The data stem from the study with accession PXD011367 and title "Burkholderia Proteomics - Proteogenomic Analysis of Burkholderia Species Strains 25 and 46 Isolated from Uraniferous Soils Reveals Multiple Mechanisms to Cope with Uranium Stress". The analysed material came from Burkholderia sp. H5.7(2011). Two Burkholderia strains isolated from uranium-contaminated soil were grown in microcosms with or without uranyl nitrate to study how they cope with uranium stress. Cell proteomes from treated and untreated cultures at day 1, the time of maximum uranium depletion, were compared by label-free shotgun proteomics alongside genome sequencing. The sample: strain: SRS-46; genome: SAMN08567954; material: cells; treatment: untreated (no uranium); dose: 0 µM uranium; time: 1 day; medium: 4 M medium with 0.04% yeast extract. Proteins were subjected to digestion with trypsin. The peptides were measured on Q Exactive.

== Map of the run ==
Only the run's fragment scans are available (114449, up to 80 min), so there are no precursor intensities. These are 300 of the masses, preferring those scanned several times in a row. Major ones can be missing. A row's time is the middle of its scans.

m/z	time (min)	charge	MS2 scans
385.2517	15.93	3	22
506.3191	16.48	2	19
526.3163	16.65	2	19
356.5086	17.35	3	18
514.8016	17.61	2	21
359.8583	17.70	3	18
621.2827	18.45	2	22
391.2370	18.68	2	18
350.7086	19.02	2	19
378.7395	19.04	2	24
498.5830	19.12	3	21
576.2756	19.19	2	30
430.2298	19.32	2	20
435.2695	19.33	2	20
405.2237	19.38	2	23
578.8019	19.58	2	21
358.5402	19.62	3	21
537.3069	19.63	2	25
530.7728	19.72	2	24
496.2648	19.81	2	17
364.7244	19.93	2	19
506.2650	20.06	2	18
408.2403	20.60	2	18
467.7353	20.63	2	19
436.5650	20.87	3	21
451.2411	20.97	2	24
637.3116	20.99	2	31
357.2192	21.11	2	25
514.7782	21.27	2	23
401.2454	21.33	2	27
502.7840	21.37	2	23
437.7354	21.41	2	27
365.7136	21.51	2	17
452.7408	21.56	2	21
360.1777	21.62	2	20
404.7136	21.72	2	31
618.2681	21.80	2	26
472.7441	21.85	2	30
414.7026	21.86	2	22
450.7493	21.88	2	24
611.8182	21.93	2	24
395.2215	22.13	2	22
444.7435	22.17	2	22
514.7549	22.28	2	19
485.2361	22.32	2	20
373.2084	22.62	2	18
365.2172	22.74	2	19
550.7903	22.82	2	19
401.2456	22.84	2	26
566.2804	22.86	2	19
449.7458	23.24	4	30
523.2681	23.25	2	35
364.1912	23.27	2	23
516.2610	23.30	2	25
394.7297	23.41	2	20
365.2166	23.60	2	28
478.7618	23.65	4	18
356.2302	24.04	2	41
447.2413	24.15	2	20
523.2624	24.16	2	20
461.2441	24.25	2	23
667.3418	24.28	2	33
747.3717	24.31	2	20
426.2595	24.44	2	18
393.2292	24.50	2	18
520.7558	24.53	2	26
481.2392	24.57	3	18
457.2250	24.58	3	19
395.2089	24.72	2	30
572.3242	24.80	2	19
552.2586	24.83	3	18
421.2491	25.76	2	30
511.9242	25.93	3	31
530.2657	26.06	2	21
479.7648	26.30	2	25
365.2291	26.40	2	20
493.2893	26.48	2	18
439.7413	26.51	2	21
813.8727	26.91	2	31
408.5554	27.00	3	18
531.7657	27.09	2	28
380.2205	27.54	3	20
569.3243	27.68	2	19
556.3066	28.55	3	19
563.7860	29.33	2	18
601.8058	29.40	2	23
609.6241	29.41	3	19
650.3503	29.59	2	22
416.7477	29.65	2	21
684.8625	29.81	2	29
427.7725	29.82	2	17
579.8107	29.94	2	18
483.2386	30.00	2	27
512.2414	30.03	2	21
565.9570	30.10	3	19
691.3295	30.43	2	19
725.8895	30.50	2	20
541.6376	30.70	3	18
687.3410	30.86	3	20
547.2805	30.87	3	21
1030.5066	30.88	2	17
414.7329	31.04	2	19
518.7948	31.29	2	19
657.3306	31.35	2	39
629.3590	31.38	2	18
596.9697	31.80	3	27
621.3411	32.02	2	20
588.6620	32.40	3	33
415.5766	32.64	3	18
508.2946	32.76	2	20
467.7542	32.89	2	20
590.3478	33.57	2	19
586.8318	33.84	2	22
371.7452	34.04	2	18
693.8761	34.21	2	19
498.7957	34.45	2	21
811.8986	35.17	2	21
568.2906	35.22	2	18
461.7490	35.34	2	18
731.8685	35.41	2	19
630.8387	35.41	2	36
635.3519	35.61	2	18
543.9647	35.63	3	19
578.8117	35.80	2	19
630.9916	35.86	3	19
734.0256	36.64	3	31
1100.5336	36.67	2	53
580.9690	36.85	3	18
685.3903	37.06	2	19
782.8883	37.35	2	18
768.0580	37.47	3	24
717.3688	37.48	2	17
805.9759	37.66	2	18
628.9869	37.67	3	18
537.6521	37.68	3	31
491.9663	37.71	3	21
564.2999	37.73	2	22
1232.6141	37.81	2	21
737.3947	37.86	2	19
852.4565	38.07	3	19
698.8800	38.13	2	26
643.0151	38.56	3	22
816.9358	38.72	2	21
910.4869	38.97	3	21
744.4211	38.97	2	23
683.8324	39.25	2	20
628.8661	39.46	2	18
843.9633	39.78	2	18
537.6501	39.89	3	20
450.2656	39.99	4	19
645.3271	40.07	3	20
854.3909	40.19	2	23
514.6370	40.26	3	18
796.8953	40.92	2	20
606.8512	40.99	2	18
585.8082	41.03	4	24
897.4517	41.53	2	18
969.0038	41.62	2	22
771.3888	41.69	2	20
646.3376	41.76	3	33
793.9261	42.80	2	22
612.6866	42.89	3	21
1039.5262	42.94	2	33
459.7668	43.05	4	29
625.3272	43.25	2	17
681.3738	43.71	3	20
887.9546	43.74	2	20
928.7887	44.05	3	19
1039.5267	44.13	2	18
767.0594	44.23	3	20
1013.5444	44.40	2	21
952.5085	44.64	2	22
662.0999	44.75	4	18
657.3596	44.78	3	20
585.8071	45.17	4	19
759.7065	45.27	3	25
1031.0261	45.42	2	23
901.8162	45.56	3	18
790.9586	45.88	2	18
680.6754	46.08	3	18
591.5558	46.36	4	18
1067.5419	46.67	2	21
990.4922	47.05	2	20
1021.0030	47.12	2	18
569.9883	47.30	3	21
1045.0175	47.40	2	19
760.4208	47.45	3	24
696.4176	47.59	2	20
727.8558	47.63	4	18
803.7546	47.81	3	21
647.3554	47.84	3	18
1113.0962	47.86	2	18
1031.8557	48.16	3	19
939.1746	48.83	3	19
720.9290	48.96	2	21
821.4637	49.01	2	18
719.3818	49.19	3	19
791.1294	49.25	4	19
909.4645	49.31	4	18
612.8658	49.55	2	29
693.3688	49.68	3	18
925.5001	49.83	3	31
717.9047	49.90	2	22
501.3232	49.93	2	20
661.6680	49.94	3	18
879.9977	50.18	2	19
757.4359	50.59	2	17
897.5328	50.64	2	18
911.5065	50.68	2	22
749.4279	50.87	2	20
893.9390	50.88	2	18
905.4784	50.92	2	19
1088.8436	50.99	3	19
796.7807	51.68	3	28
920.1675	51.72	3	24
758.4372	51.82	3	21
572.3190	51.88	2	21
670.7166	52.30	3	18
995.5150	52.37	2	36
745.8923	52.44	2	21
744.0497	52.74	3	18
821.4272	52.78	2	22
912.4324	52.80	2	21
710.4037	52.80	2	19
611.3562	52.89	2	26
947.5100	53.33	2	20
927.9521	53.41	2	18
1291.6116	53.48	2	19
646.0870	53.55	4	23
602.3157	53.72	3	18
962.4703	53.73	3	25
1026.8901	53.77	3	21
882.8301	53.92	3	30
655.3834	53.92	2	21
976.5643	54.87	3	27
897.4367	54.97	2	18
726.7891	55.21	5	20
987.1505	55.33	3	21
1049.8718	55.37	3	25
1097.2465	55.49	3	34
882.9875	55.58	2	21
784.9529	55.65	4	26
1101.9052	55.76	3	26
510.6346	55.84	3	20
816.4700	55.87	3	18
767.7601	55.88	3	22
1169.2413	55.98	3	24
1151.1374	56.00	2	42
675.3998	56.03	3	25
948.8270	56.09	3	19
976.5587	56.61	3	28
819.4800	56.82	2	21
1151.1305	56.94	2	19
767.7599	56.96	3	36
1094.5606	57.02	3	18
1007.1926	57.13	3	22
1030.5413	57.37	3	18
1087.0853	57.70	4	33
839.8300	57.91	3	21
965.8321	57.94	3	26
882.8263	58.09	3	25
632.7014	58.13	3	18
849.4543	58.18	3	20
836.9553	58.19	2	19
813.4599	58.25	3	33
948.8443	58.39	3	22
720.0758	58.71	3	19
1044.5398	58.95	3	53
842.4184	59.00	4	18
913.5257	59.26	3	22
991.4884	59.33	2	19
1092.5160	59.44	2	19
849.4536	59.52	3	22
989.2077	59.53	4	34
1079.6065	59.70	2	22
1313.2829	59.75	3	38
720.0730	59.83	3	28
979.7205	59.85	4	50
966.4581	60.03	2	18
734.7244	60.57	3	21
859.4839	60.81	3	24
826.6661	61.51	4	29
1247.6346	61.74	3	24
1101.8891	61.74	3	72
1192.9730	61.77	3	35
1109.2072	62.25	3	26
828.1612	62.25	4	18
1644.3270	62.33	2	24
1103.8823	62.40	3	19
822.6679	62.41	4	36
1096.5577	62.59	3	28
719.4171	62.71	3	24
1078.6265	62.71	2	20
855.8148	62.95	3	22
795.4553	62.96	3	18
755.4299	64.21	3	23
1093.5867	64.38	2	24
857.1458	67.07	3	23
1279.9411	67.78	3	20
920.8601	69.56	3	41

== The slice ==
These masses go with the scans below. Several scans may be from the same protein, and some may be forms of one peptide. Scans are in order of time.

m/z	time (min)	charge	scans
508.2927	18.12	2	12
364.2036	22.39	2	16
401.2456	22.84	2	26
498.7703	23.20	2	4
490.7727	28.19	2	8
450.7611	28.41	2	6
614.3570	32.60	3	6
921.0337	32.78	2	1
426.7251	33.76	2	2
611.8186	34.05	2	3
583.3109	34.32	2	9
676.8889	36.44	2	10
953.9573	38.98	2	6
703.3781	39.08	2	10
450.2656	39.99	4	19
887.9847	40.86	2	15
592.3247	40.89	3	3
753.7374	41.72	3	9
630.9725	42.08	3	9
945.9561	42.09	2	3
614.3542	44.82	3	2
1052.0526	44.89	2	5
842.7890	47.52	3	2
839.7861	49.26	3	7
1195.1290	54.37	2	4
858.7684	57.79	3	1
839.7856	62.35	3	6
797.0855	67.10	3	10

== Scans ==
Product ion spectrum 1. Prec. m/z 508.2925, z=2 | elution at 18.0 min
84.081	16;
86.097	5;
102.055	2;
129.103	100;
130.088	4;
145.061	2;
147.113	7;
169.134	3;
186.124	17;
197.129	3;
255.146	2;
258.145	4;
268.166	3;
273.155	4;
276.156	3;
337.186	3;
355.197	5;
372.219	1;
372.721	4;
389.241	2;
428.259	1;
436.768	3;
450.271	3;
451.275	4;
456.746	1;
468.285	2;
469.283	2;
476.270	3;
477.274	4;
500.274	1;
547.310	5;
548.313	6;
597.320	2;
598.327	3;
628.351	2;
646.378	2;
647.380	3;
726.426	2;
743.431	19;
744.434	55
Likeliest peptide: SGKPVASIEK
Probability correct: 0.99
Protein: Malate dehydrogenase (mdh, A0A117YVA9, Burkholderia ubonensis)
Peak labels:
147.113	y1 +K
276.156	y2 +E
389.241	y3 +I
476.270	y4 +S
547.310	y5 +A
646.378	y6 +V
743.431	y7 +P
372.219	y7++
145.061	b2 +SG
273.155	b3 +K
469.283	b5 +PV
129.103	y1-H2O
130.088	y1-NH3
258.145	y2-H2O
255.146	b3-H2O
268.166	internal PVA
355.197	internal PVAS
468.285	internal PVASI
84.081	imm(K-NH3)
86.097	imm(L/I)
102.055	imm(E)

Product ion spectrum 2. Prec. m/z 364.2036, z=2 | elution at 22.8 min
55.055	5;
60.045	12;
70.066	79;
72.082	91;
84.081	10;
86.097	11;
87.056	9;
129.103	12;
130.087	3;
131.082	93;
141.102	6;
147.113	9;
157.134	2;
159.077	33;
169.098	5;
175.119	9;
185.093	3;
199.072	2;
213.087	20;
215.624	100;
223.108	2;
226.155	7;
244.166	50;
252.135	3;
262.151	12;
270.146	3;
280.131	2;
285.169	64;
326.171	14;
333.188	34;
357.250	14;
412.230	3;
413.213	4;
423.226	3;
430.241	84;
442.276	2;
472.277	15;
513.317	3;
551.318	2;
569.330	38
Likeliest peptide: SAPDLPK
Probability correct: 0.99
Protein: Malate dehydrogenase (mdh, A0A117YVA9, Burkholderia ubonensis)
Peak labels:
147.113	y1 +K
244.166	y2 +P
357.250	y3 +L
472.277	y4 +D
569.330	y5 +P
285.169	y5++
159.077	b2 +SA
129.103	y1-H2O
130.087	y1-NH3
226.155	y2-H2O
551.318	y5-H2O
60.045	a1
131.082	a2
141.102	internal AP-CO
169.098	internal AP
185.093	internal PD-CO
213.087	internal PD
326.171	internal PDL
423.226	internal PDLP
70.066	imm(P)
84.081	imm(K-NH3)
86.097	imm(L/I)

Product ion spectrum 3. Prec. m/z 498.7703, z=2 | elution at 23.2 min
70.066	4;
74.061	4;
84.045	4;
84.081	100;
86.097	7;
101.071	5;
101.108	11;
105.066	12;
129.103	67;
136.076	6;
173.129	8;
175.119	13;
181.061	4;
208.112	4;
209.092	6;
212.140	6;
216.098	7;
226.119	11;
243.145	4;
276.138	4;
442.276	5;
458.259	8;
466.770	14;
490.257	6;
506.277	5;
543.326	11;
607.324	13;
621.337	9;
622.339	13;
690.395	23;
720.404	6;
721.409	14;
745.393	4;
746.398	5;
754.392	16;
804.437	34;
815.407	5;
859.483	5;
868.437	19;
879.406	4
Likeliest peptide: KNFTAM(ox)LR
Probability correct: 0.99
Protein: Malate dehydrogenase (mdh, A0A117YVA9, Burkholderia ubonensis)
Peak labels:
175.119	y1 +R
506.277	y4 +AM(ox)L
607.324	y5 +T
754.392	y6 +F
868.437	y7 +N
243.145	b2 +KN
442.276	y4-CH4SO
543.326	y5-CH4SO
690.395	y6-CH4SO
804.437	y7-CH4SO
226.119	b2-NH3
101.108	a1
466.770	parent-CH4SO++
490.257	parent-NH3++
74.061	imm(T)
84.081	imm(K-NH3)
86.097	imm(L/I)

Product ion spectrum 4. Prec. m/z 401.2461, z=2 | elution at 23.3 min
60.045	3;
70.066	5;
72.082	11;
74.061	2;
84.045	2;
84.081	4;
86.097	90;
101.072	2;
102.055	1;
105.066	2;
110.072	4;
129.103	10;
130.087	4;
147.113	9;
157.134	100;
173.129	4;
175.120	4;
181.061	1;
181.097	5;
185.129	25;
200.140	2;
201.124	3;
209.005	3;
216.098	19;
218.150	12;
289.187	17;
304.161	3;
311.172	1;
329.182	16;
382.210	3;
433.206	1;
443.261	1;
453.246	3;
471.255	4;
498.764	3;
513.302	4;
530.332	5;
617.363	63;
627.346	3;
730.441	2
Likeliest peptide: ALSQLAAK
Probability correct: 0.99
Protein: Malate dehydrogenase (mdh, A0A117YVA9, Burkholderia ubonensis)
Peak labels:
147.113	y1 +K
218.150	y2 +A
289.187	y3 +A
530.332	y5 +QL
617.363	y6 +S
730.441	y7 +L
185.129	b2 +AL
513.302	b5 +SQL
129.103	y1-H2O
130.087	y1-NH3
200.140	y2-H2O
201.124	y2-NH3
382.210	b4-H2O
157.134	a2
216.098	internal SQ
311.172	internal LSQ-H2O
329.182	internal LSQ
60.045	imm(S)
84.045	imm(Q-NH3)
84.081	imm(K-NH3)
86.097	imm(L/I)
101.072	imm(Q)

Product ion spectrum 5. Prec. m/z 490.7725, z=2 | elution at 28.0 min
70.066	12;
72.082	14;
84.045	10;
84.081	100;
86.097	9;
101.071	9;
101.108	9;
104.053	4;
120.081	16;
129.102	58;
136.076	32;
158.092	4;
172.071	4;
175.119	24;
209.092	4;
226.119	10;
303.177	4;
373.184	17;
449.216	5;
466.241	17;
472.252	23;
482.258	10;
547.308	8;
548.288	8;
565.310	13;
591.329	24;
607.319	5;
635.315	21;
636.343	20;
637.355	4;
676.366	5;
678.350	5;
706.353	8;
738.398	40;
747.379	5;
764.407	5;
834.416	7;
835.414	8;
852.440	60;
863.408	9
Against scan 3, the neutral mass is about 16.00 Da lighter. Shared peaks include that scan's y1. Shifted by that mass: that scan's y5 to 591.329, y6 to 738.398, y7 to 852.440.
Likeliest peptide: KNFTAMLR
Probability correct: 0.99
Protein: Malate dehydrogenase (mdh, A0A117YVA9, Burkholderia ubonensis)
Peak labels:
175.119	y1 +R
591.329	y5
738.398	y6 +F
852.440	y7 +N
158.092	y1-NH3
834.416	y7-H2O
835.414	y7-NH3
226.119	b2-NH3
373.184	b3-NH3
101.108	a1
482.258	parent-NH3++
84.081	imm(K-NH3)
86.097	imm(L/I)
104.053	imm(M)
120.081	imm(F)
Apparently also in the isolation window: RTDVYAQAVYQR, charge 3, m/z 490.59; its peaks: y2 303.177, y3 466.241, b4 472.252, y4 565.310, b5 635.315, y5 636.343, b6 706.353, y6 764.407

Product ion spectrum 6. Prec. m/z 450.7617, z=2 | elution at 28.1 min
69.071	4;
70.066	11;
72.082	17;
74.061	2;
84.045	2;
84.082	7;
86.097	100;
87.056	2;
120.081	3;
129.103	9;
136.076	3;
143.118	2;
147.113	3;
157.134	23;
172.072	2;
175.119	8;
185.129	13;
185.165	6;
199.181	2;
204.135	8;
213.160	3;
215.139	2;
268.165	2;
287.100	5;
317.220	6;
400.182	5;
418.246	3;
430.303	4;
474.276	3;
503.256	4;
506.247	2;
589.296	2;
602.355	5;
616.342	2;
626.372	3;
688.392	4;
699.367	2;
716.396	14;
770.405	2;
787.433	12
Likeliest peptide: IANGDLLGK
Probability correct: 0.99
Protein: Malate dehydrogenase (mdh, A0A117YVA9, Burkholderia ubonensis)
Peak labels:
147.113	y1 +K
204.135	y2 +G
317.220	y3 +L
430.303	y4 +L
602.355	y6 +GD
716.396	y7 +N
787.433	y8 +A
185.129	b2 +IA
129.103	y1-H2O
699.367	y7-NH3
770.405	y8-NH3
157.134	a2
172.072	internal NG
287.100	internal NGD
400.182	internal NGDL
84.082	imm(K-NH3)
86.097	imm(L/I)
87.056	imm(N)

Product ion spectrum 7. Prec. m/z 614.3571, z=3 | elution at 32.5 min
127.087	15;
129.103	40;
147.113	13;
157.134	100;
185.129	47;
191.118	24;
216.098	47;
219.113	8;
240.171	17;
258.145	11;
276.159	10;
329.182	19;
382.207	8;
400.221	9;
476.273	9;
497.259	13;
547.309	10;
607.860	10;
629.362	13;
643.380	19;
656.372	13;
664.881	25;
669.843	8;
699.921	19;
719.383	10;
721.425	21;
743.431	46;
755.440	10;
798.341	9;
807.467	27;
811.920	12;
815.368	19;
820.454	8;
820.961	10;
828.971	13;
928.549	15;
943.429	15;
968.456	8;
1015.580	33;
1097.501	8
Compared with scan 1, this peptide measures about 825.48 Da heavier. Shared peaks include that scan's y1, y2, y4, y5 and y7.
Likeliest peptide: ALSQLAAK(carb)SGKPVASIEK
Probability correct: 0.85
Protein: Malate dehydrogenase (mdh, A0A117YVA9, Burkholderia ubonensis)
Peak labels:
147.113	y1 +K
276.159	y2 +E
476.273	y4 +SI
547.309	y5 +A
743.431	y7 +PV
928.549	y9 +GK
1015.580	y10 +S
629.362	y12++ +AK(carb)
664.881	y13++ +A
721.425	y14++ +L
828.971	y16++ +SQ
185.129	b2 +AL
400.221	b4 +SQ
129.103	y1-H2O
258.145	y2-H2O
656.372	y13-NH3++
820.454	y16-NH3++
382.207	b4-H2O
157.134	a2
216.098	internal SQ
329.182	internal LSQ
820.961	y16-NH3++ iso1

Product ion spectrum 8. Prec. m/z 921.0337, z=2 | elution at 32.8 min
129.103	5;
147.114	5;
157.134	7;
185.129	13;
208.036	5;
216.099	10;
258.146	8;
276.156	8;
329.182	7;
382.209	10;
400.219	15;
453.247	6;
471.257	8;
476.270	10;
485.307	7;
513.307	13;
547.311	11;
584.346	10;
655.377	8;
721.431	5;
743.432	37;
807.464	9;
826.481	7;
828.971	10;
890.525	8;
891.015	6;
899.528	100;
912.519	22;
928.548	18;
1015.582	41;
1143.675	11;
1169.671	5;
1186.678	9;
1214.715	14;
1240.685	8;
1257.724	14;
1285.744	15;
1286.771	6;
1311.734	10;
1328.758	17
Same neutral mass as scan 7, in a different charge state and at about the same time. Shared peaks include scan 7's y2, y4, y5, y7, y9, y10, y14++ and y16++.
Likeliest peptide: ALSQLAAK(carb)SGKPVASIEK
Probability correct: 0.90
Protein: Malate dehydrogenase (mdh, A0A117YVA9, Burkholderia ubonensis)
Peak labels:
147.114	y1 +K
276.156	y2 +E
476.270	y4 +SI
547.311	y5 +A
743.432	y7 +PV
928.548	y9 +GK
1015.582	y10 +S
1186.678	y11 +K(carb)
1257.724	y12 +A
1328.758	y13 +A
721.431	y14++ +L
828.971	y16++ +SQ
185.129	b2 +AL
400.219	b4 +SQ
513.307	b5 +L
584.346	b6 +A
655.377	b7 +A
826.481	b8 +K(carb)
129.103	y1-H2O
258.146	y2-H2O
1169.671	y11-NH3
1240.685	y12-NH3
1311.734	y13-NH3
382.209	b4-H2O
157.134	a2
485.307	a5
912.519	parent-NH3++
216.099	internal SQ
329.182	internal LSQ

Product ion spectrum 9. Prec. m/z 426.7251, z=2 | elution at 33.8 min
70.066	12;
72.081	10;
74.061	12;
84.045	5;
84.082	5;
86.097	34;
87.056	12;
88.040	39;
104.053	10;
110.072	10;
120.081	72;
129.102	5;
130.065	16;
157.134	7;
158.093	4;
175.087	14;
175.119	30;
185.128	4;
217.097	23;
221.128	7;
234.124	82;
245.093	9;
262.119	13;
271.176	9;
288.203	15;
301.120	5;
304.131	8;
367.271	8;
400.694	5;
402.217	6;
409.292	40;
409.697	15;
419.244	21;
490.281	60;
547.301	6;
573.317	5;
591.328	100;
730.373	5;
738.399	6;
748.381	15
Relative to scan 5, this peptide measures about 128.09 Da lighter. Recurring here: scan 5's y1, y5 and y6.
Likeliest peptide: NFTAMLR
Probability correct: 0.99
Protein: Malate dehydrogenase (mdh, A0A117YVA9, Burkholderia ubonensis)
Peak labels:
175.119	y1 +R
288.203	y2 +L
419.244	y3 +M
490.281	y4 +A
591.328	y5 +T
738.399	y6 +F
262.119	b2 +NF
158.093	y1-NH3
271.176	y2-NH3
402.217	y3-NH3
573.317	y5-H2O
245.093	b2-NH3
87.056	a1
234.124	a2
304.131	internal TAM
74.061	imm(T)
86.097	imm(L/I)
104.053	imm(M)
120.081	imm(F)

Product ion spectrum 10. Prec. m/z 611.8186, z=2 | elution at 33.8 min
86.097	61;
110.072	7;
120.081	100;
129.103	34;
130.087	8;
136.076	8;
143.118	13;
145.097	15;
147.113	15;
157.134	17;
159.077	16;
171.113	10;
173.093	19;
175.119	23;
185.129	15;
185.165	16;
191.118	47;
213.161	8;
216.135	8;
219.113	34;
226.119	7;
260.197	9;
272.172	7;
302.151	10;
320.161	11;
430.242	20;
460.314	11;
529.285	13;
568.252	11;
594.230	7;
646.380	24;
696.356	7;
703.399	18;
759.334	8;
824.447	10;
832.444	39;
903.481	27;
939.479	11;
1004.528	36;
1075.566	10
Likeliest peptide: FATAEGE(cam)SLLK
Probability correct: 0.65
Competing matches: FATAE(cam)GESLLK - 0.10
The peaks do not settle the modification site.
Protein: Malate dehydrogenase (mdh, A0A117YVA9, Burkholderia ubonensis), if the peptide is right
Peak labels (best match):
147.113	y1 +K
260.197	y2 +L
460.314	y4 +SL
646.380	y5 +E(cam)
703.399	y6 +G
832.444	y7 +E
903.481	y8 +A
1004.528	y9 +T
1075.566	y10 +A
219.113	b2 +FA
320.161	b3 +T
129.103	y1-H2O
130.087	y1-NH3
529.285	y10-H2O++
302.151	b3-H2O
191.118	a2
145.097	internal AT-CO
173.093	internal AT
86.097	imm(L/I)
120.081	imm(F)

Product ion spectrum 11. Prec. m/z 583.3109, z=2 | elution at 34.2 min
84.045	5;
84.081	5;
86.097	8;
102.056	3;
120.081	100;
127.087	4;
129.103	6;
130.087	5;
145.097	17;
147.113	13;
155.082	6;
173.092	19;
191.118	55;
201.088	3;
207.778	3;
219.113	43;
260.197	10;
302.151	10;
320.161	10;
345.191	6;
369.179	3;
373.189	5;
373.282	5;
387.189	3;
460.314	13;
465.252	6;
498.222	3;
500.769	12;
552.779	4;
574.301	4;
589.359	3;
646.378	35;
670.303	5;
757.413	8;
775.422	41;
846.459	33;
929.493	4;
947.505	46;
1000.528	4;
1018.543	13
Likeliest peptide: FATAEGESLLK
Probability correct: 0.99
Protein: Malate dehydrogenase (mdh, A0A117YVA9, Burkholderia ubonensis)
Peak labels:
147.113	y1 +K
260.197	y2 +L
373.282	y3 +L
460.314	y4 +S
589.359	y5 +E
646.378	y6 +G
775.422	y7 +E
846.459	y8 +A
947.505	y9 +T
1018.543	y10 +A
219.113	b2 +FA
320.161	b3 +T
129.103	y1-H2O
130.087	y1-NH3
757.413	y7-H2O
929.493	y9-H2O
465.252	y9-H2O++
1000.528	y10-H2O
500.769	y10-H2O++
302.151	b3-H2O
373.189	b4-H2O
191.118	a2
574.301	parent-H2O++
145.097	internal AT-CO
155.082	internal AT-H2O
173.092	internal AT
201.088	internal AE
387.189	internal GESL
84.045	imm(E-H2O)
84.081	imm(K-NH3)
86.097	imm(L/I)
102.056	imm(E)
120.081	imm(F)

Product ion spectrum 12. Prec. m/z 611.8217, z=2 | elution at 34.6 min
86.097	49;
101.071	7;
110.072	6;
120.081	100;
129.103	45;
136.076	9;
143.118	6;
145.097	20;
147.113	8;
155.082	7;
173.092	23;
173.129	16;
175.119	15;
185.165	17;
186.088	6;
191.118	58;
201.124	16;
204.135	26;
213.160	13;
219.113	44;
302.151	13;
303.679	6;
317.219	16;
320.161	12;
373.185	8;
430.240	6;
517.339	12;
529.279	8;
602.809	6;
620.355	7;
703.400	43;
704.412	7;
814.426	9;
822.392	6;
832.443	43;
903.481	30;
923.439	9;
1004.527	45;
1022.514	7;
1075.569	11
Likeliest peptide: no confident match

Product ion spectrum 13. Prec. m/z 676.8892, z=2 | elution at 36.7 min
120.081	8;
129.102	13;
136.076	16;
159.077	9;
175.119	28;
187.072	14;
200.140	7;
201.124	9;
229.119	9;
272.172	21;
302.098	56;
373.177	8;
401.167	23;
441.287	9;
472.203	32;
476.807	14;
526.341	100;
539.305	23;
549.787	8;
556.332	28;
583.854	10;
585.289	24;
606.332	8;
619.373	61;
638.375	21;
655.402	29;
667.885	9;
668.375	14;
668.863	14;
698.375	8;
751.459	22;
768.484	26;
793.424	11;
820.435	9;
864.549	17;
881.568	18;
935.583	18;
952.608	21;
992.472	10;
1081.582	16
Likeliest peptide: DADVALLVGARPR
Probability correct: 0.99
Protein: Malate dehydrogenase (mdh, A0A117YVA9, Burkholderia ubonensis)
Peak labels:
175.119	y1 +R
272.172	y2 +P
556.332	y5 +GAR
655.402	y6 +V
768.484	y7 +L
881.568	y8 +L
441.287	y8++
952.608	y9 +A
476.807	y9++
526.341	y10++ +V
583.854	y11++ +D
619.373	y12++ +A
187.072	b2 +DA
302.098	b3 +D
401.167	b4 +V
472.203	b5 +A
585.289	b6 +L
698.375	b7 +L
539.305	y5-NH3
638.375	y6-NH3
751.459	y7-NH3
864.549	y8-NH3
935.583	y9-NH3
159.077	a2
667.885	parent-H2O++
668.375	parent-NH3++

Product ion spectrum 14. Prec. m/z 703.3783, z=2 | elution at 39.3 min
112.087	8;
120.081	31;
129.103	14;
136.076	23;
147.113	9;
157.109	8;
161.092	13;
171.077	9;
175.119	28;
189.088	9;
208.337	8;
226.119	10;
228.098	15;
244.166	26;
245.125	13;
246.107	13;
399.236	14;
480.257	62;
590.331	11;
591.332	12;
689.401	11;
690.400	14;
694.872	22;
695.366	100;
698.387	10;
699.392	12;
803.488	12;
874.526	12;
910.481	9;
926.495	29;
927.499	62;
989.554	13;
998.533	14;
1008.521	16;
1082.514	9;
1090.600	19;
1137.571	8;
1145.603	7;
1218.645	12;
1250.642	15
Likeliest peptide: RIEGLEIDAFSR
Probability correct: 0.75
Protein: Malate dehydrogenase (mdh, A0A117YVA9, Burkholderia ubonensis), if the peptide is right
Peak labels:
175.119	y1 +R
480.257	y4 +AFS
399.236	b3 +RIE
698.387	b6 +GLE
926.495	b8 +ID
157.109	y1-H2O
245.125	y2-NH3
112.087	imm(R-NH3)
120.081	imm(F)

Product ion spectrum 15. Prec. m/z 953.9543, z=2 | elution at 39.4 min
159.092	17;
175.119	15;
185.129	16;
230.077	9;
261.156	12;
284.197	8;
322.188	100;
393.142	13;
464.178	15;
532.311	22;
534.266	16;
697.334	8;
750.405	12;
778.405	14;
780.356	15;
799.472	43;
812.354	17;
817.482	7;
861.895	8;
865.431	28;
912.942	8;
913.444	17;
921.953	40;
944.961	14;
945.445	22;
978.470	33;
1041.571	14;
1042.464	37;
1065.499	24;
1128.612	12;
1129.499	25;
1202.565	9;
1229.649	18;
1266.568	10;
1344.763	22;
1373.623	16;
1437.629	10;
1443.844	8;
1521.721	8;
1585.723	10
Likeliest peptide: LAVWGNHSPTM(ox)YPDFR
Probability correct: 0.99
Protein: Malate dehydrogenase (mdh, A0A117YVA9, Burkholderia ubonensis)
Peak labels:
175.119	y1 +R
322.188	y2 +F
534.266	y4 +PD
697.334	y5 +Y
1042.464	y8 +PTM(ox)
1129.499	y9 +S
1266.568	y10 +H
1437.629	y12 +GN
812.354	y13++ +W
861.895	y14++ +V
185.129	b2 +LA
284.197	b3 +V
778.405	b7
865.431	b8 +S
1373.623	b12
1585.723	b14 +PD
978.470	y8-CH4SO
1065.499	y9-CH4SO
1202.565	y10-CH4SO
780.356	y13-CH4SO++
1521.721	b14-CH4SO
750.405	a7
921.953	parent-CH4SO++
944.961	parent-H2O++
945.445	parent-NH3++
159.092	imm(W)
Apparently also in the isolation window: VNNSTLGGGAWGDNSTVTSGGQPAVSAINK, charge 3, m/z 953.80; its peaks: y2 261.156, y5 532.311, y8 799.472, y11 1041.571, y13 1229.649

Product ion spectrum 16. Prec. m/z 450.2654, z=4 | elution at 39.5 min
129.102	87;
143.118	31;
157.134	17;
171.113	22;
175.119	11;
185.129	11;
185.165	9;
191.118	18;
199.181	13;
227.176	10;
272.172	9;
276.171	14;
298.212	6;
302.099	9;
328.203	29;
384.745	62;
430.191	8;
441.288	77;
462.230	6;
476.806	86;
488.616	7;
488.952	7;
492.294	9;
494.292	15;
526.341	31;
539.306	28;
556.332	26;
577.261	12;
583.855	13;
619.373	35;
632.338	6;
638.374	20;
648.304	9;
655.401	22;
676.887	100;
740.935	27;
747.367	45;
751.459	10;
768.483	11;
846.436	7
Against scan 13, this peptide measures about 445.27 Da heavier. Shared peaks include scan 13's y5, y6, y7, y8++, y9++, y10++, y11++ and y12++. Moved by the same mass: that scan's b2 to 632.338 (b6 here), b3 to 747.367 (b7 here), b4 to 846.436 (b8 here).
Likeliest peptide: VAFKDADVALLVGARPR
Probability correct: 0.99
Protein: Malate dehydrogenase (mdh, A0A117YVA9, Burkholderia ubonensis)
Peak labels:
175.119	y1 +R
272.172	y2 +P
556.332	y5 +GAR
655.401	y6 +V
328.203	y6++
768.483	y7 +L
384.745	y7++
441.288	y8++ +L
476.806	y9++ +A
526.341	y10++ +V
583.855	y11++ +D
619.373	y12++ +A
676.887	y13++ +D
740.935	y14++ +K
494.292	y14+++
171.113	b2 +VA
632.338	b6
747.367	b7 +D
846.436	b8 +V
539.306	y5-NH3
638.374	y6-NH3
751.459	y7-NH3
143.118	a2
157.134	internal AL-CO
185.129	internal AL
199.181	internal LL-CO
227.176	internal LL
276.171	internal FK
298.212	internal ALL
302.099	internal DAD
430.191	internal KDAD

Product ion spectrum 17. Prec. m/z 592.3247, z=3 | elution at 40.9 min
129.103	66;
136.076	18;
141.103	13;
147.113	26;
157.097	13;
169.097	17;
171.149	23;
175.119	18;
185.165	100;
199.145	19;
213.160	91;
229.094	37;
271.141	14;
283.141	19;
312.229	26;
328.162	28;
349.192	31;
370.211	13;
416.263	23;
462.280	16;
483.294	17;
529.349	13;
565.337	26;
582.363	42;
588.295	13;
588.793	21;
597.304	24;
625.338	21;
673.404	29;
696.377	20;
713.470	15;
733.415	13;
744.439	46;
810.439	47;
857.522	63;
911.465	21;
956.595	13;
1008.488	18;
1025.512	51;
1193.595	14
Likeliest peptide: VLVVGNPANTNAYIAMK
Probability correct: 0.99
Protein: Malate dehydrogenase (mdh, A0A117YVA9, Burkholderia ubonensis)
Peak labels:
147.113	y1 +K
349.192	y3 +AM
462.280	y4 +I
625.338	y5 +Y
696.377	y6 +A
911.465	y8 +TN
1025.512	y9 +N
1193.595	y11 +PA
597.304	y11++
213.160	b2 +VL
312.229	b3 +V
582.363	b6 +VGN
129.103	y1-H2O
1008.488	y9-NH3
588.295	y11-H2O++
588.793	y11-NH3++
565.337	b6-NH3
185.165	a2
141.103	internal PA-CO
157.097	internal VG
169.097	internal PA
171.149	internal VV-CO
199.145	internal VV
271.141	internal VGN
283.141	internal NPA
370.211	internal VVGN
136.076	imm(Y)
Apparently also in the isolation window: NNVLAGLSAGLR, charge 2, m/z 592.84; its peaks: y1 175.119, b2 229.094, b3 328.162, y4 416.263, y7 673.404, y8 744.439, y9 857.522, y10 956.595

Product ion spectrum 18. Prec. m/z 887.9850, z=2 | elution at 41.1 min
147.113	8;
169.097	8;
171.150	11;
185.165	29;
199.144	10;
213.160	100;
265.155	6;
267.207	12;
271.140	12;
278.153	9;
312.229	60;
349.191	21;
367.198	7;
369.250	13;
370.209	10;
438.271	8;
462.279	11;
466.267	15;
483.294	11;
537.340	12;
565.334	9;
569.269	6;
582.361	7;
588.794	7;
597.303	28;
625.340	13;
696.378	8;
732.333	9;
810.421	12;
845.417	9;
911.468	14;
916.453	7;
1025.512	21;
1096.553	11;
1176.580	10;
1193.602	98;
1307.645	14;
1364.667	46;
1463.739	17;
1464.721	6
Same neutral mass as scan 17, at another charge and at about the same time. Recurring here: that scan's y3, y4, y5, y6, y8, y9, y11 and y11++.
Likeliest peptide: VLVVGNPANTNAYIAMK
Probability correct: 0.99
Protein: Malate dehydrogenase (mdh, A0A117YVA9, Burkholderia ubonensis)
Peak labels:
147.113	y1 +K
278.153	y2 +M
349.191	y3 +A
462.279	y4 +I
625.340	y5 +Y
696.378	y6 +A
810.421	y7 +N
911.468	y8 +T
1025.512	y9 +N
1096.553	y10 +A
1193.602	y11 +P
597.303	y11++
1307.645	y12 +N
1364.667	y13 +G
1463.739	y14 +V
213.160	b2 +VL
312.229	b3 +V
582.361	b6 +VGN
1176.580	y11-NH3
588.794	y11-NH3++
565.334	b6-NH3
185.165	a2
169.097	internal PA
171.150	internal VV-CO
199.144	internal VV
271.140	internal VGN
369.250	internal LVVG
370.209	internal VVGN
569.269	internal PANTNA

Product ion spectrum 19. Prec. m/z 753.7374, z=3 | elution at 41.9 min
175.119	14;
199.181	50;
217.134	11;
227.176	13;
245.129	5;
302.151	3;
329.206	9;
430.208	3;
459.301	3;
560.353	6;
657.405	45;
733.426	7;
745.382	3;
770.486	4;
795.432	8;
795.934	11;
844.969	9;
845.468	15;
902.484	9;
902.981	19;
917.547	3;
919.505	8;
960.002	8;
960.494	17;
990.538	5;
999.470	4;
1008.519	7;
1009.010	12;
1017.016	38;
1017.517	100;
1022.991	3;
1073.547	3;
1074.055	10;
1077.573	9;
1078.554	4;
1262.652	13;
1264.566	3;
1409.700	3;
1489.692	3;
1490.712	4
Likeliest peptide: LINDDVWNRDTFIPTVGKR
Probability correct: 0.99
Protein: Malate dehydrogenase (mdh, A0A117YVA9, Burkholderia ubonensis)
Peak labels:
175.119	y1 +R
459.301	y4 +VGK
560.353	y5 +T
657.405	y6 +P
329.206	y6++
770.486	y7 +I
917.547	y8 +F
795.432	y13++
844.969	y14++ +V
902.484	y15++ +D
960.002	y16++ +D
1017.016	y17++ +N
1073.547	y18++ +I
227.176	b2 +LI
1489.692	b12
1008.519	y17-NH3++
199.181	a2
795.934	y13++ iso1
845.468	y14++ iso1
902.981	y15++ iso1

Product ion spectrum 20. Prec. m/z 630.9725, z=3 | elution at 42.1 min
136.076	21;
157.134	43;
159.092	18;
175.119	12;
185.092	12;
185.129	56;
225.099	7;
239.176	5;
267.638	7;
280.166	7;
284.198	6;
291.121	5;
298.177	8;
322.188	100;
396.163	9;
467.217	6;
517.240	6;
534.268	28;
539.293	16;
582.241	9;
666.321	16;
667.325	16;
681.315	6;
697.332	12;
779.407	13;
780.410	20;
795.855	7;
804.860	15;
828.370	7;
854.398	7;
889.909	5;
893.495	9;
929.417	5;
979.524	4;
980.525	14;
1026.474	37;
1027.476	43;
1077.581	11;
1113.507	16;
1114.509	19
Relative to scan 15, the neutral mass is about 16.00 Da lighter. Shared peaks include that scan's b2, b3, y1, y2, y4 and y5. Moved by the same mass: that scan's y8 to 1026.474, y9 to 1113.507.
Likeliest peptide: LAVWGNHSPTMYPDFR
Probability correct: 0.99
Protein: Malate dehydrogenase (mdh, A0A117YVA9, Burkholderia ubonensis)
Peak labels:
175.119	y1 +R
322.188	y2 +F
534.268	y4 +PD
267.638	y4++
697.332	y5 +Y
828.370	y6 +M
929.417	y7 +T
1026.474	y8 +P
1113.507	y9 +S
185.129	b2 +LA
284.198	b3 +V
517.240	y4-NH3
157.134	a2
185.092	internal SP
225.099	internal HS
396.163	internal GNHS
136.076	imm(Y)
159.092	imm(W)
1027.476	y8 iso1
1114.509	y9 iso1

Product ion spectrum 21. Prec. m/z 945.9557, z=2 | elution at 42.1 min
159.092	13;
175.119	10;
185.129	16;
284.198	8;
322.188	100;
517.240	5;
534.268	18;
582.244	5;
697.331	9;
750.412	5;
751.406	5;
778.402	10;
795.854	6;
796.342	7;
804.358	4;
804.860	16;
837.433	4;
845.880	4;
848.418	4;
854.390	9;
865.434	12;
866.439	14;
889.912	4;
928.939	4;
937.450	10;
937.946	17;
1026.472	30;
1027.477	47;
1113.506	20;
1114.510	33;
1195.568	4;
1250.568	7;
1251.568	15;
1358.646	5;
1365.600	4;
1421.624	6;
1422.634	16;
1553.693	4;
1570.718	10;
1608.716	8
Same neutral mass as scan 20, at another charge and at about the same time. Shared peaks include that scan's b2, b3, y1, y2, y4, y5, y8 and y9.
Likeliest peptide: LAVWGNHSPTMYPDFR
Probability correct: 0.99
Protein: Malate dehydrogenase (mdh, A0A117YVA9, Burkholderia ubonensis)
Peak labels:
175.119	y1 +R
322.188	y2 +F
534.268	y4 +PD
697.331	y5 +Y
1026.472	y8 +PTM
1113.506	y9 +S
1250.568	y10 +H
1421.624	y12 +GN
804.358	y13++ +W
185.129	b2 +LA
284.198	b3 +V
778.402	b7
865.434	b8 +S
517.240	y4-NH3
837.433	a8
159.092	imm(W)

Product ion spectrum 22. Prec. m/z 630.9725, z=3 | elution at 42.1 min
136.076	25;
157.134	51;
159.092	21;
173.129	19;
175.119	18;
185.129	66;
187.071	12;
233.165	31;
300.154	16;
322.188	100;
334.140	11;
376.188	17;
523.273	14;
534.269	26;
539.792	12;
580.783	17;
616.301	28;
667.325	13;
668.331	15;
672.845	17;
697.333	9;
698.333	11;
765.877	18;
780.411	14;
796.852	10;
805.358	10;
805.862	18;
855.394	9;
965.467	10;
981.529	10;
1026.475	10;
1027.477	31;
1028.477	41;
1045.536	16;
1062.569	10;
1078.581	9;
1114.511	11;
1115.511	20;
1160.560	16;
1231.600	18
Same precursor as scan 20 and at about the same time. The peaks in common include scan 20's b2, y1, y2, y4, y5 and y8.
Likeliest peptide: LAVWGNHSPTMYPDFR
Probability correct: 0.90
Protein: Malate dehydrogenase (mdh, A0A117YVA9, Burkholderia ubonensis)
Peak labels:
175.119	y1 +R
322.188	y2 +F
534.269	y4 +PD
697.333	y5 +Y
1026.475	y8 +PTM
185.129	b2 +LA
157.134	a2
136.076	imm(Y)
159.092	imm(W)

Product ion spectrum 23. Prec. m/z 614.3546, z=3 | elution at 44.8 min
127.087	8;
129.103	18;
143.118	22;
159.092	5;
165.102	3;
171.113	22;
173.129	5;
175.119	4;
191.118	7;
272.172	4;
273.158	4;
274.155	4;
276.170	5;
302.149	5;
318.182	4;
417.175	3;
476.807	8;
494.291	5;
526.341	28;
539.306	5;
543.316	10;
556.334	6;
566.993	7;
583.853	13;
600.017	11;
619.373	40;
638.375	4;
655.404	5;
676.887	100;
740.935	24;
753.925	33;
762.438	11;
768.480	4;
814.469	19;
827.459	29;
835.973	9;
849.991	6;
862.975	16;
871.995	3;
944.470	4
Compared with scan 16, the neutral mass is about 43.01 Da heavier. Shared peaks include that scan's y5, y6, y7, y9++, y10++, y11++, y12++ and y13++. Shifted by that mass, divided by the ion's charge: scan 16's y14++ to 762.438.
Likeliest peptide: VAFK(carb)DADVALLVGARPR
Probability correct: 0.90
Protein: Malate dehydrogenase (mdh, A0A117YVA9, Burkholderia ubonensis)
Peak labels:
175.119	y1 +R
272.172	y2 +P
556.334	y5 +GAR
655.404	y6 +V
768.480	y7 +L
476.807	y9++ +AL
526.341	y10++ +V
583.853	y11++ +D
619.373	y12++ +A
676.887	y13++ +D
762.438	y14++ +K(carb)
835.973	y15++ +F
171.113	b2 +VA
318.182	b3 +F
539.306	y5-NH3
638.375	y6-NH3
753.925	y14-NH3++
827.459	y15-NH3++
862.975	y16-NH3++
143.118	a2

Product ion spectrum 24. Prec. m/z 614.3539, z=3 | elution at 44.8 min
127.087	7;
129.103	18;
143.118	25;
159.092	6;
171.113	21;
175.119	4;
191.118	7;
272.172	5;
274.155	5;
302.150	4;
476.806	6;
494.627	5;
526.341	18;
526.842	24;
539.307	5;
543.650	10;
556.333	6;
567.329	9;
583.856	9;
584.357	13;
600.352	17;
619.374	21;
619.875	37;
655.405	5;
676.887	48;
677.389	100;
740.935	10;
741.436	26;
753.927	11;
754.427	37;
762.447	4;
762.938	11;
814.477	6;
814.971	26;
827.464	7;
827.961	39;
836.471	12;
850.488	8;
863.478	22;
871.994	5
Same precursor as scan 23 and at about the same time. The peaks in common include that scan's y2, y5, y6, y9++, y10++, y11++, y12++ and y13++.
Likeliest peptide: VAFK(carb)DADVALLVGARPR
Probability correct: 0.80
Competing matches: (carb)-VAFKDADVALLVGARPR - 0.10
The peaks do not settle the modification site.
Protein: Malate dehydrogenase (mdh, A0A117YVA9, Burkholderia ubonensis)
Peak labels (best match):
175.119	y1 +R
272.172	y2 +P
556.333	y5 +GAR
655.405	y6 +V
476.806	y9++ +ALL
526.341	y10++ +V
583.856	y11++ +D
619.374	y12++ +A
676.887	y13++ +D
171.113	b2 +VA
539.307	y5-NH3
753.927	y14-NH3++
827.464	y15-NH3++
143.118	a2
526.842	y10++ iso1

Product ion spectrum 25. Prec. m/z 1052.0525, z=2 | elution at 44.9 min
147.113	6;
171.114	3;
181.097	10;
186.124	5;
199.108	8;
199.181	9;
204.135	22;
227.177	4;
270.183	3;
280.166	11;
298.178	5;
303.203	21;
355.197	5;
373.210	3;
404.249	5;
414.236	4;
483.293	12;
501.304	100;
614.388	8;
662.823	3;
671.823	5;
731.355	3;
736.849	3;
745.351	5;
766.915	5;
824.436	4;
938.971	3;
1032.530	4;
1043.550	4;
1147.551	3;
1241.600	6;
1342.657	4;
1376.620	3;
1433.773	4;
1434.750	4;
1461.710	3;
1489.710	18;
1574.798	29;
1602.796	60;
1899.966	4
Compared with scan 19, this peptide measures about 156.10 Da lighter. Recurring here: scan 19's b2 and b12. Moved by the same mass, divided by the ion's charge: that scan's y4 to 303.203 (y3 here), y5 to 404.249 (y4 here), y6 to 501.304 (y5 here), y7 to 614.388 (y6 here), y14++ to 766.915 (y13++ here).
Likeliest peptide: LINDDVWNRDTFIPTVGK
Probability correct: 0.99
Protein: Malate dehydrogenase (mdh, A0A117YVA9, Burkholderia ubonensis)
Peak labels:
147.113	y1 +K
204.135	y2 +G
303.203	y3 +V
404.249	y4 +T
501.304	y5 +P
614.388	y6 +I
1433.773	y12
766.915	y13++ +V
824.436	y14++ +D
938.971	y16++ +ND
227.177	b2 +LI
1241.600	b10
1342.657	b11 +T
671.823	b11++
1489.710	b12 +F
745.351	b12++
1602.796	b13 +I
1899.966	b16 +PTV
186.124	y2-H2O
483.293	y5-H2O
662.823	b11-H2O++
736.849	b12-NH3++
199.181	a2
1461.710	a12
1574.798	a13
171.114	internal PT-CO
181.097	internal PT-H2O
199.108	internal PT
280.166	internal PTV-H2O
298.178	internal PTV
355.197	internal PTVG

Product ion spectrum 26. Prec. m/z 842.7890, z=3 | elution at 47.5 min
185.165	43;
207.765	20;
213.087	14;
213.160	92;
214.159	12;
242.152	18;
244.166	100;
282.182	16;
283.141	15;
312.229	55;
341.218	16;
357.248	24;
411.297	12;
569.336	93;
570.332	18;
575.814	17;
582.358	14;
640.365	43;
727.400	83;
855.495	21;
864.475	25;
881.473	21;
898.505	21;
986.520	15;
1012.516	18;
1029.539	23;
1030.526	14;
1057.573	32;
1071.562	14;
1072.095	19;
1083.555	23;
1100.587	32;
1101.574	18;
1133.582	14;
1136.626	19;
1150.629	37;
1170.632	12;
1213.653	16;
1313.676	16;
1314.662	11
Compared with scan 18, the neutral mass is about 751.39 Da heavier. The peaks in common include scan 18's b2, b3 and b6. Moved by the same mass: scan 18's y1 to 898.505 (y8 here), y2 to 1029.539 (y9 here), y3 to 1100.587 (y10 here), y4 to 1213.653 (y11 here).
Likeliest peptide: VLVVGNPANTNAYIAMK(carb)SAPDLPK
Probability correct: 0.90
Protein: Malate dehydrogenase (mdh, A0A117YVA9, Burkholderia ubonensis)
Peak labels:
244.166	y2 +PK
357.248	y3 +L
569.336	y5 +PD
640.365	y6 +A
727.400	y7 +S
898.505	y8 +K(carb)
1029.539	y9 +M
1100.587	y10 +A
1213.653	y11 +I
213.160	b2 +VL
312.229	b3 +V
411.297	b4 +V
582.358	b6 +GN
1150.629	b12
1313.676	b13 +Y
881.473	y8-NH3
1012.516	y9-NH3
1083.555	y10-NH3
1133.582	b12-NH3
185.165	a2
213.087	internal PD
283.141	internal NPA

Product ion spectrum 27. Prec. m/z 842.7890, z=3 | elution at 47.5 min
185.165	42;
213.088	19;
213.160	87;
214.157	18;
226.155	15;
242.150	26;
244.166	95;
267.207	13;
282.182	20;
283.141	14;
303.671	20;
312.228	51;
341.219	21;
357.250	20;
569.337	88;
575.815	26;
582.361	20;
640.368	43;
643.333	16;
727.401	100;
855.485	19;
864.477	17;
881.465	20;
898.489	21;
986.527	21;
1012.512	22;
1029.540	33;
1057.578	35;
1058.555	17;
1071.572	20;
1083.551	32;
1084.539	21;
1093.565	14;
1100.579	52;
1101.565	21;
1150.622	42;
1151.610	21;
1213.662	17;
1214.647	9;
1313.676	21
The same precursor as scan 26 and at about the same time. The peaks in common include scan 26's b13, y2, y3, y6, y7, y9, y10 and y11.
Likeliest peptide: VLVVGNPANTNAYIAMK(carb)SAPDLPK
Probability correct: 0.90
Protein: Malate dehydrogenase (mdh, A0A117YVA9, Burkholderia ubonensis)
Peak labels:
244.166	y2 +PK
357.250	y3 +L
640.368	y6 +APD
727.401	y7 +S
1029.540	y9 +MK(carb)
1100.579	y10 +A
1213.662	y11 +I
213.160	b2 +VL
312.228	b3 +V
582.361	b6 +VGN
1150.622	b12
1313.676	b13 +Y
226.155	y2-H2O
881.465	y8-NH3
1012.512	y9-NH3
1083.551	y10-NH3
185.165	a2
213.088	internal PD
283.141	internal NPA

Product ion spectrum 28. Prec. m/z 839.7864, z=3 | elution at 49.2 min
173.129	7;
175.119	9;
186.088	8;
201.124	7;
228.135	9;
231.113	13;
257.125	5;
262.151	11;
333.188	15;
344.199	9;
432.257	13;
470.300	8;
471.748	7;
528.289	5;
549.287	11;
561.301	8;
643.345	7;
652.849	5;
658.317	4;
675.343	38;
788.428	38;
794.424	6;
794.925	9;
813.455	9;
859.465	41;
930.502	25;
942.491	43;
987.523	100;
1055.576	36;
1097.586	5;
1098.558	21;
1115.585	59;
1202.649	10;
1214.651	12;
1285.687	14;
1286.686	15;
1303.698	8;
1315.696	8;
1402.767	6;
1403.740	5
Likeliest peptide: KDLLSANAEIFTVQGAALNEVASR
Probability correct: 0.99
Protein: Malate dehydrogenase (mdh, A0A117YVA9, Burkholderia ubonensis)
Peak labels:
175.119	y1 +R
262.151	y2 +S
333.188	y3 +A
432.257	y4 +V
561.301	y5 +E
675.343	y6 +N
788.428	y7 +L
859.465	y8 +A
930.502	y9 +A
987.523	y10 +G
1115.585	y11 +Q
1214.651	y12 +V
1315.696	y13 +T
470.300	b4
813.455	b8
942.491	b9 +E
471.748	b9++
1055.576	b10 +I
528.289	b10++
1202.649	b11 +F
1303.698	b12 +T
1402.767	b13 +V
794.424	b15++ +QG
658.317	y6-NH3
1098.558	y11-NH3
549.287	y11-H2O++
1285.687	b12-H2O
643.345	b12-H2O++
173.129	internal LS-CO
186.088	internal AN
201.124	internal LS
228.135	internal VQ
257.125	internal ANA
794.925	b15++ iso1
1286.686	b12-H2O iso1

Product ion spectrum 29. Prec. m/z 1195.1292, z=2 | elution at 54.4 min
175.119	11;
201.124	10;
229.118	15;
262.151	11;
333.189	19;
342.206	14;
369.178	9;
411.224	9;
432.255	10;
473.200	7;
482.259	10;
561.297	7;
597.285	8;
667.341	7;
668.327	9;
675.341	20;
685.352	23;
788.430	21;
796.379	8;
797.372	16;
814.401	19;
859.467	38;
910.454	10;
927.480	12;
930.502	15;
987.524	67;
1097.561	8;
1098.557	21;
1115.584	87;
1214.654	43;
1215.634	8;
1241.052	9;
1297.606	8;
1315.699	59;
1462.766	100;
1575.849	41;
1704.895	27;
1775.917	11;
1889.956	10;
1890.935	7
Against scan 28, the neutral mass is about 128.09 Da lighter. The peaks in common include scan 28's y6, y7, y8, y9, y10, y11, y12 and y13. Shifted by that mass: scan 28's b4 to 342.206 (b3 here), b8 to 685.352 (b7 here), b9 to 814.401 (b8 here), b10 to 927.480 (b9 here).
Likeliest peptide: DLLSANAEIFTVQGAALNEVASR
Probability correct: 0.99
Protein: Malate dehydrogenase (mdh, A0A117YVA9, Burkholderia ubonensis)
Peak labels:
175.119	y1 +R
262.151	y2 +S
333.189	y3 +A
432.255	y4 +V
561.297	y5 +E
675.341	y6 +N
788.430	y7 +L
859.467	y8 +A
930.502	y9 +A
987.524	y10 +G
1115.584	y11 +Q
1214.654	y12 +V
1315.699	y13 +T
1462.766	y14 +F
1575.849	y15 +I
1704.895	y16 +E
1775.917	y17 +A
1889.956	y18 +N
229.118	b2 +DL
342.206	b3 +L
685.352	b7
814.401	b8 +E
927.480	b9 +I
1097.561	y11-H2O
1098.557	y11-NH3
411.224	b4-H2O
482.259	b5-H2O
597.285	b6-NH3
667.341	b7-H2O
668.327	b7-NH3
796.379	b8-H2O
797.372	b8-NH3
910.454	b9-NH3
201.124	a2

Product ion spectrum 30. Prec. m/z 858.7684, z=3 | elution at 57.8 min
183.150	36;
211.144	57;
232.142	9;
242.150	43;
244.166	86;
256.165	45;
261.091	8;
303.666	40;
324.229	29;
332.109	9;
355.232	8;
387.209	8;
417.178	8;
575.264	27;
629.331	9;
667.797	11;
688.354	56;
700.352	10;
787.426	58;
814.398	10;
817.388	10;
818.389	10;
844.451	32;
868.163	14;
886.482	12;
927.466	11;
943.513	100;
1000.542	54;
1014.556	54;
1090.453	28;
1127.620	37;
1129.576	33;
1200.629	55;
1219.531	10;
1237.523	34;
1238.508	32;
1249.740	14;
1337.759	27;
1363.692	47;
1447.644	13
Likeliest peptide: GVVMELDDC(cam)AFPLLAGVVITDDPK
Probability correct: 0.99
Protein: Malate dehydrogenase (mdh, A0A117YVA9, Burkholderia ubonensis)
Peak labels:
244.166	y2 +PK
575.264	y5 +TDD
688.354	y6 +I
787.426	y7 +V
886.482	y8 +V
943.513	y9 +G
1014.556	y10 +A
1127.620	y11 +L
1337.759	y13 +PL
256.165	b3 +GVV
387.209	b4 +M
629.331	b6 +EL
1090.453	b10
1237.523	b11 +F
1447.644	b13 +PL
1219.531	b11-H2O
183.150	internal PL-CO
211.144	internal PL
261.091	internal ME
324.229	internal PLL
332.109	internal TDD
Apparently also in the isolation window: AVALYAEGVADAILEGR, charge 2, m/z 859.47; its peaks: y2 232.142, b3 242.150, b4 355.232, y8 844.451, y10 1000.542, y12 1200.629, y13 1363.692

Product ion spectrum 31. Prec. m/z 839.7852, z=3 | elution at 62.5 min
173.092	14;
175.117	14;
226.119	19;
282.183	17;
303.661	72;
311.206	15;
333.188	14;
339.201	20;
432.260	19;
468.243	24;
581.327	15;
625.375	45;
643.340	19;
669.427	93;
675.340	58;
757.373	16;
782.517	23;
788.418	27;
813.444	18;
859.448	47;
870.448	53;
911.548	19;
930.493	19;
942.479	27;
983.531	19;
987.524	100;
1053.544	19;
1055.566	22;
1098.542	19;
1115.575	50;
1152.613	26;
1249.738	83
Same precursor as scan 28, but 13 min later. Shared peaks include scan 28's y3, y4, y6, y7, y8, y9, y10 and y11.
Likeliest peptide: KDLLSANAEIFTVQGAALNEVASR
Probability correct: 0.99
Protein: Malate dehydrogenase (mdh, A0A117YVA9, Burkholderia ubonensis)
Peak labels:
175.117	y1 +R
333.188	y3 +AS
432.260	y4 +V
675.340	y6 +NE
788.418	y7 +L
859.448	y8 +A
930.493	y9 +A
987.524	y10 +G
1115.575	y11 +Q
813.444	b8
942.479	b9 +E
1055.566	b10 +I
1098.542	y11-NH3
226.119	b2-H2O
339.201	b3-H2O
643.340	b12-H2O++

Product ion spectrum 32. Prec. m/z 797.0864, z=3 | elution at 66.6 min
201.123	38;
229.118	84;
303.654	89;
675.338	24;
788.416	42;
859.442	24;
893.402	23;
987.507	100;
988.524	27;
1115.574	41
The same neutral mass as scan 29, in a different charge state, but 12 min later. Shared peaks include scan 29's b2, y6, y7, y10 and y11.
Likeliest peptide: DLLSANAEIFTVQGAALNEVASR
Probability correct: 0.60
Protein: Malate dehydrogenase (mdh, A0A117YVA9, Burkholderia ubonensis), if the peptide is right
Peak labels:
675.338	y6
788.416	y7 +L
859.442	y8 +A
987.507	y10 +GA
1115.574	y11 +Q
229.118	b2 +DL
201.123	a2

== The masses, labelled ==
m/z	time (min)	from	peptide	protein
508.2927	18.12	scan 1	SGKPVASIEK	mdh
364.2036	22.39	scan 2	SAPDLPK	mdh
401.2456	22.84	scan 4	ALSQLAAK	mdh
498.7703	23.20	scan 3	KNFTAM(ox)LR	mdh
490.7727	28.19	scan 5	KNFTAMLR	mdh
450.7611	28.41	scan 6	IANGDLLGK	mdh
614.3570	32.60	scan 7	ALSQLAAK(carb)SGKPVASIEK	mdh
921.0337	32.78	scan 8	ALSQLAAK(carb)SGKPVASIEK	mdh
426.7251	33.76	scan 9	NFTAMLR	mdh
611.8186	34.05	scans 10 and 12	FATAEGE(cam)SLLK (uncertain)	mdh, if the peptide is right
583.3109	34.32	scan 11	FATAEGESLLK	mdh
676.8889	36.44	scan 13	DADVALLVGARPR	mdh
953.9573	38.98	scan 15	LAVWGNHSPTM(ox)YPDFR	mdh
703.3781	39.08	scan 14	RIEGLEIDAFSR (uncertain)	mdh, if the peptide is right
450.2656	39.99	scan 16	VAFKDADVALLVGARPR	mdh
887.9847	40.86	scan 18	VLVVGNPANTNAYIAMK	mdh
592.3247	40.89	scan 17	VLVVGNPANTNAYIAMK	mdh
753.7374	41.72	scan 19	LINDDVWNRDTFIPTVGKR	mdh
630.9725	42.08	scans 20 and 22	LAVWGNHSPTMYPDFR	mdh
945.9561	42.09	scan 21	LAVWGNHSPTMYPDFR	mdh
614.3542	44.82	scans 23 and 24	VAFK(carb)DADVALLVGARPR	mdh
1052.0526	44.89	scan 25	LINDDVWNRDTFIPTVGK	mdh
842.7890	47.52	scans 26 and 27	VLVVGNPANTNAYIAMK(carb)SAPDLPK	mdh
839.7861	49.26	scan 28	KDLLSANAEIFTVQGAALNEVASR	mdh
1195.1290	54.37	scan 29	DLLSANAEIFTVQGAALNEVASR	mdh
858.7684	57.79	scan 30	GVVMELDDC(cam)AFPLLAGVVITDDPK	mdh
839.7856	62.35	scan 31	KDLLSANAEIFTVQGAALNEVASR	mdh
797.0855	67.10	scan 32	DLLSANAEIFTVQGAALNEVASR (uncertain)	mdh, if the peptide is right

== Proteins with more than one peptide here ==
- Scans 1, 2, 3, 4, 5, 6, 7, 8, 9, 11, 13, 15, 16, 17, 18, 19, 20, 21, 22, 23, 24, 25, 26, 27, 28, 29, 30 and 31: 18 peptides of Malate dehydrogenase (mdh, A0A117YVA9, Burkholderia ubonensis). These scans cover residues 25-33, 53-93, 100-123, 127-158 and 164-227 of its 327 residues. Scans 10, 14 and 32 may belong here too.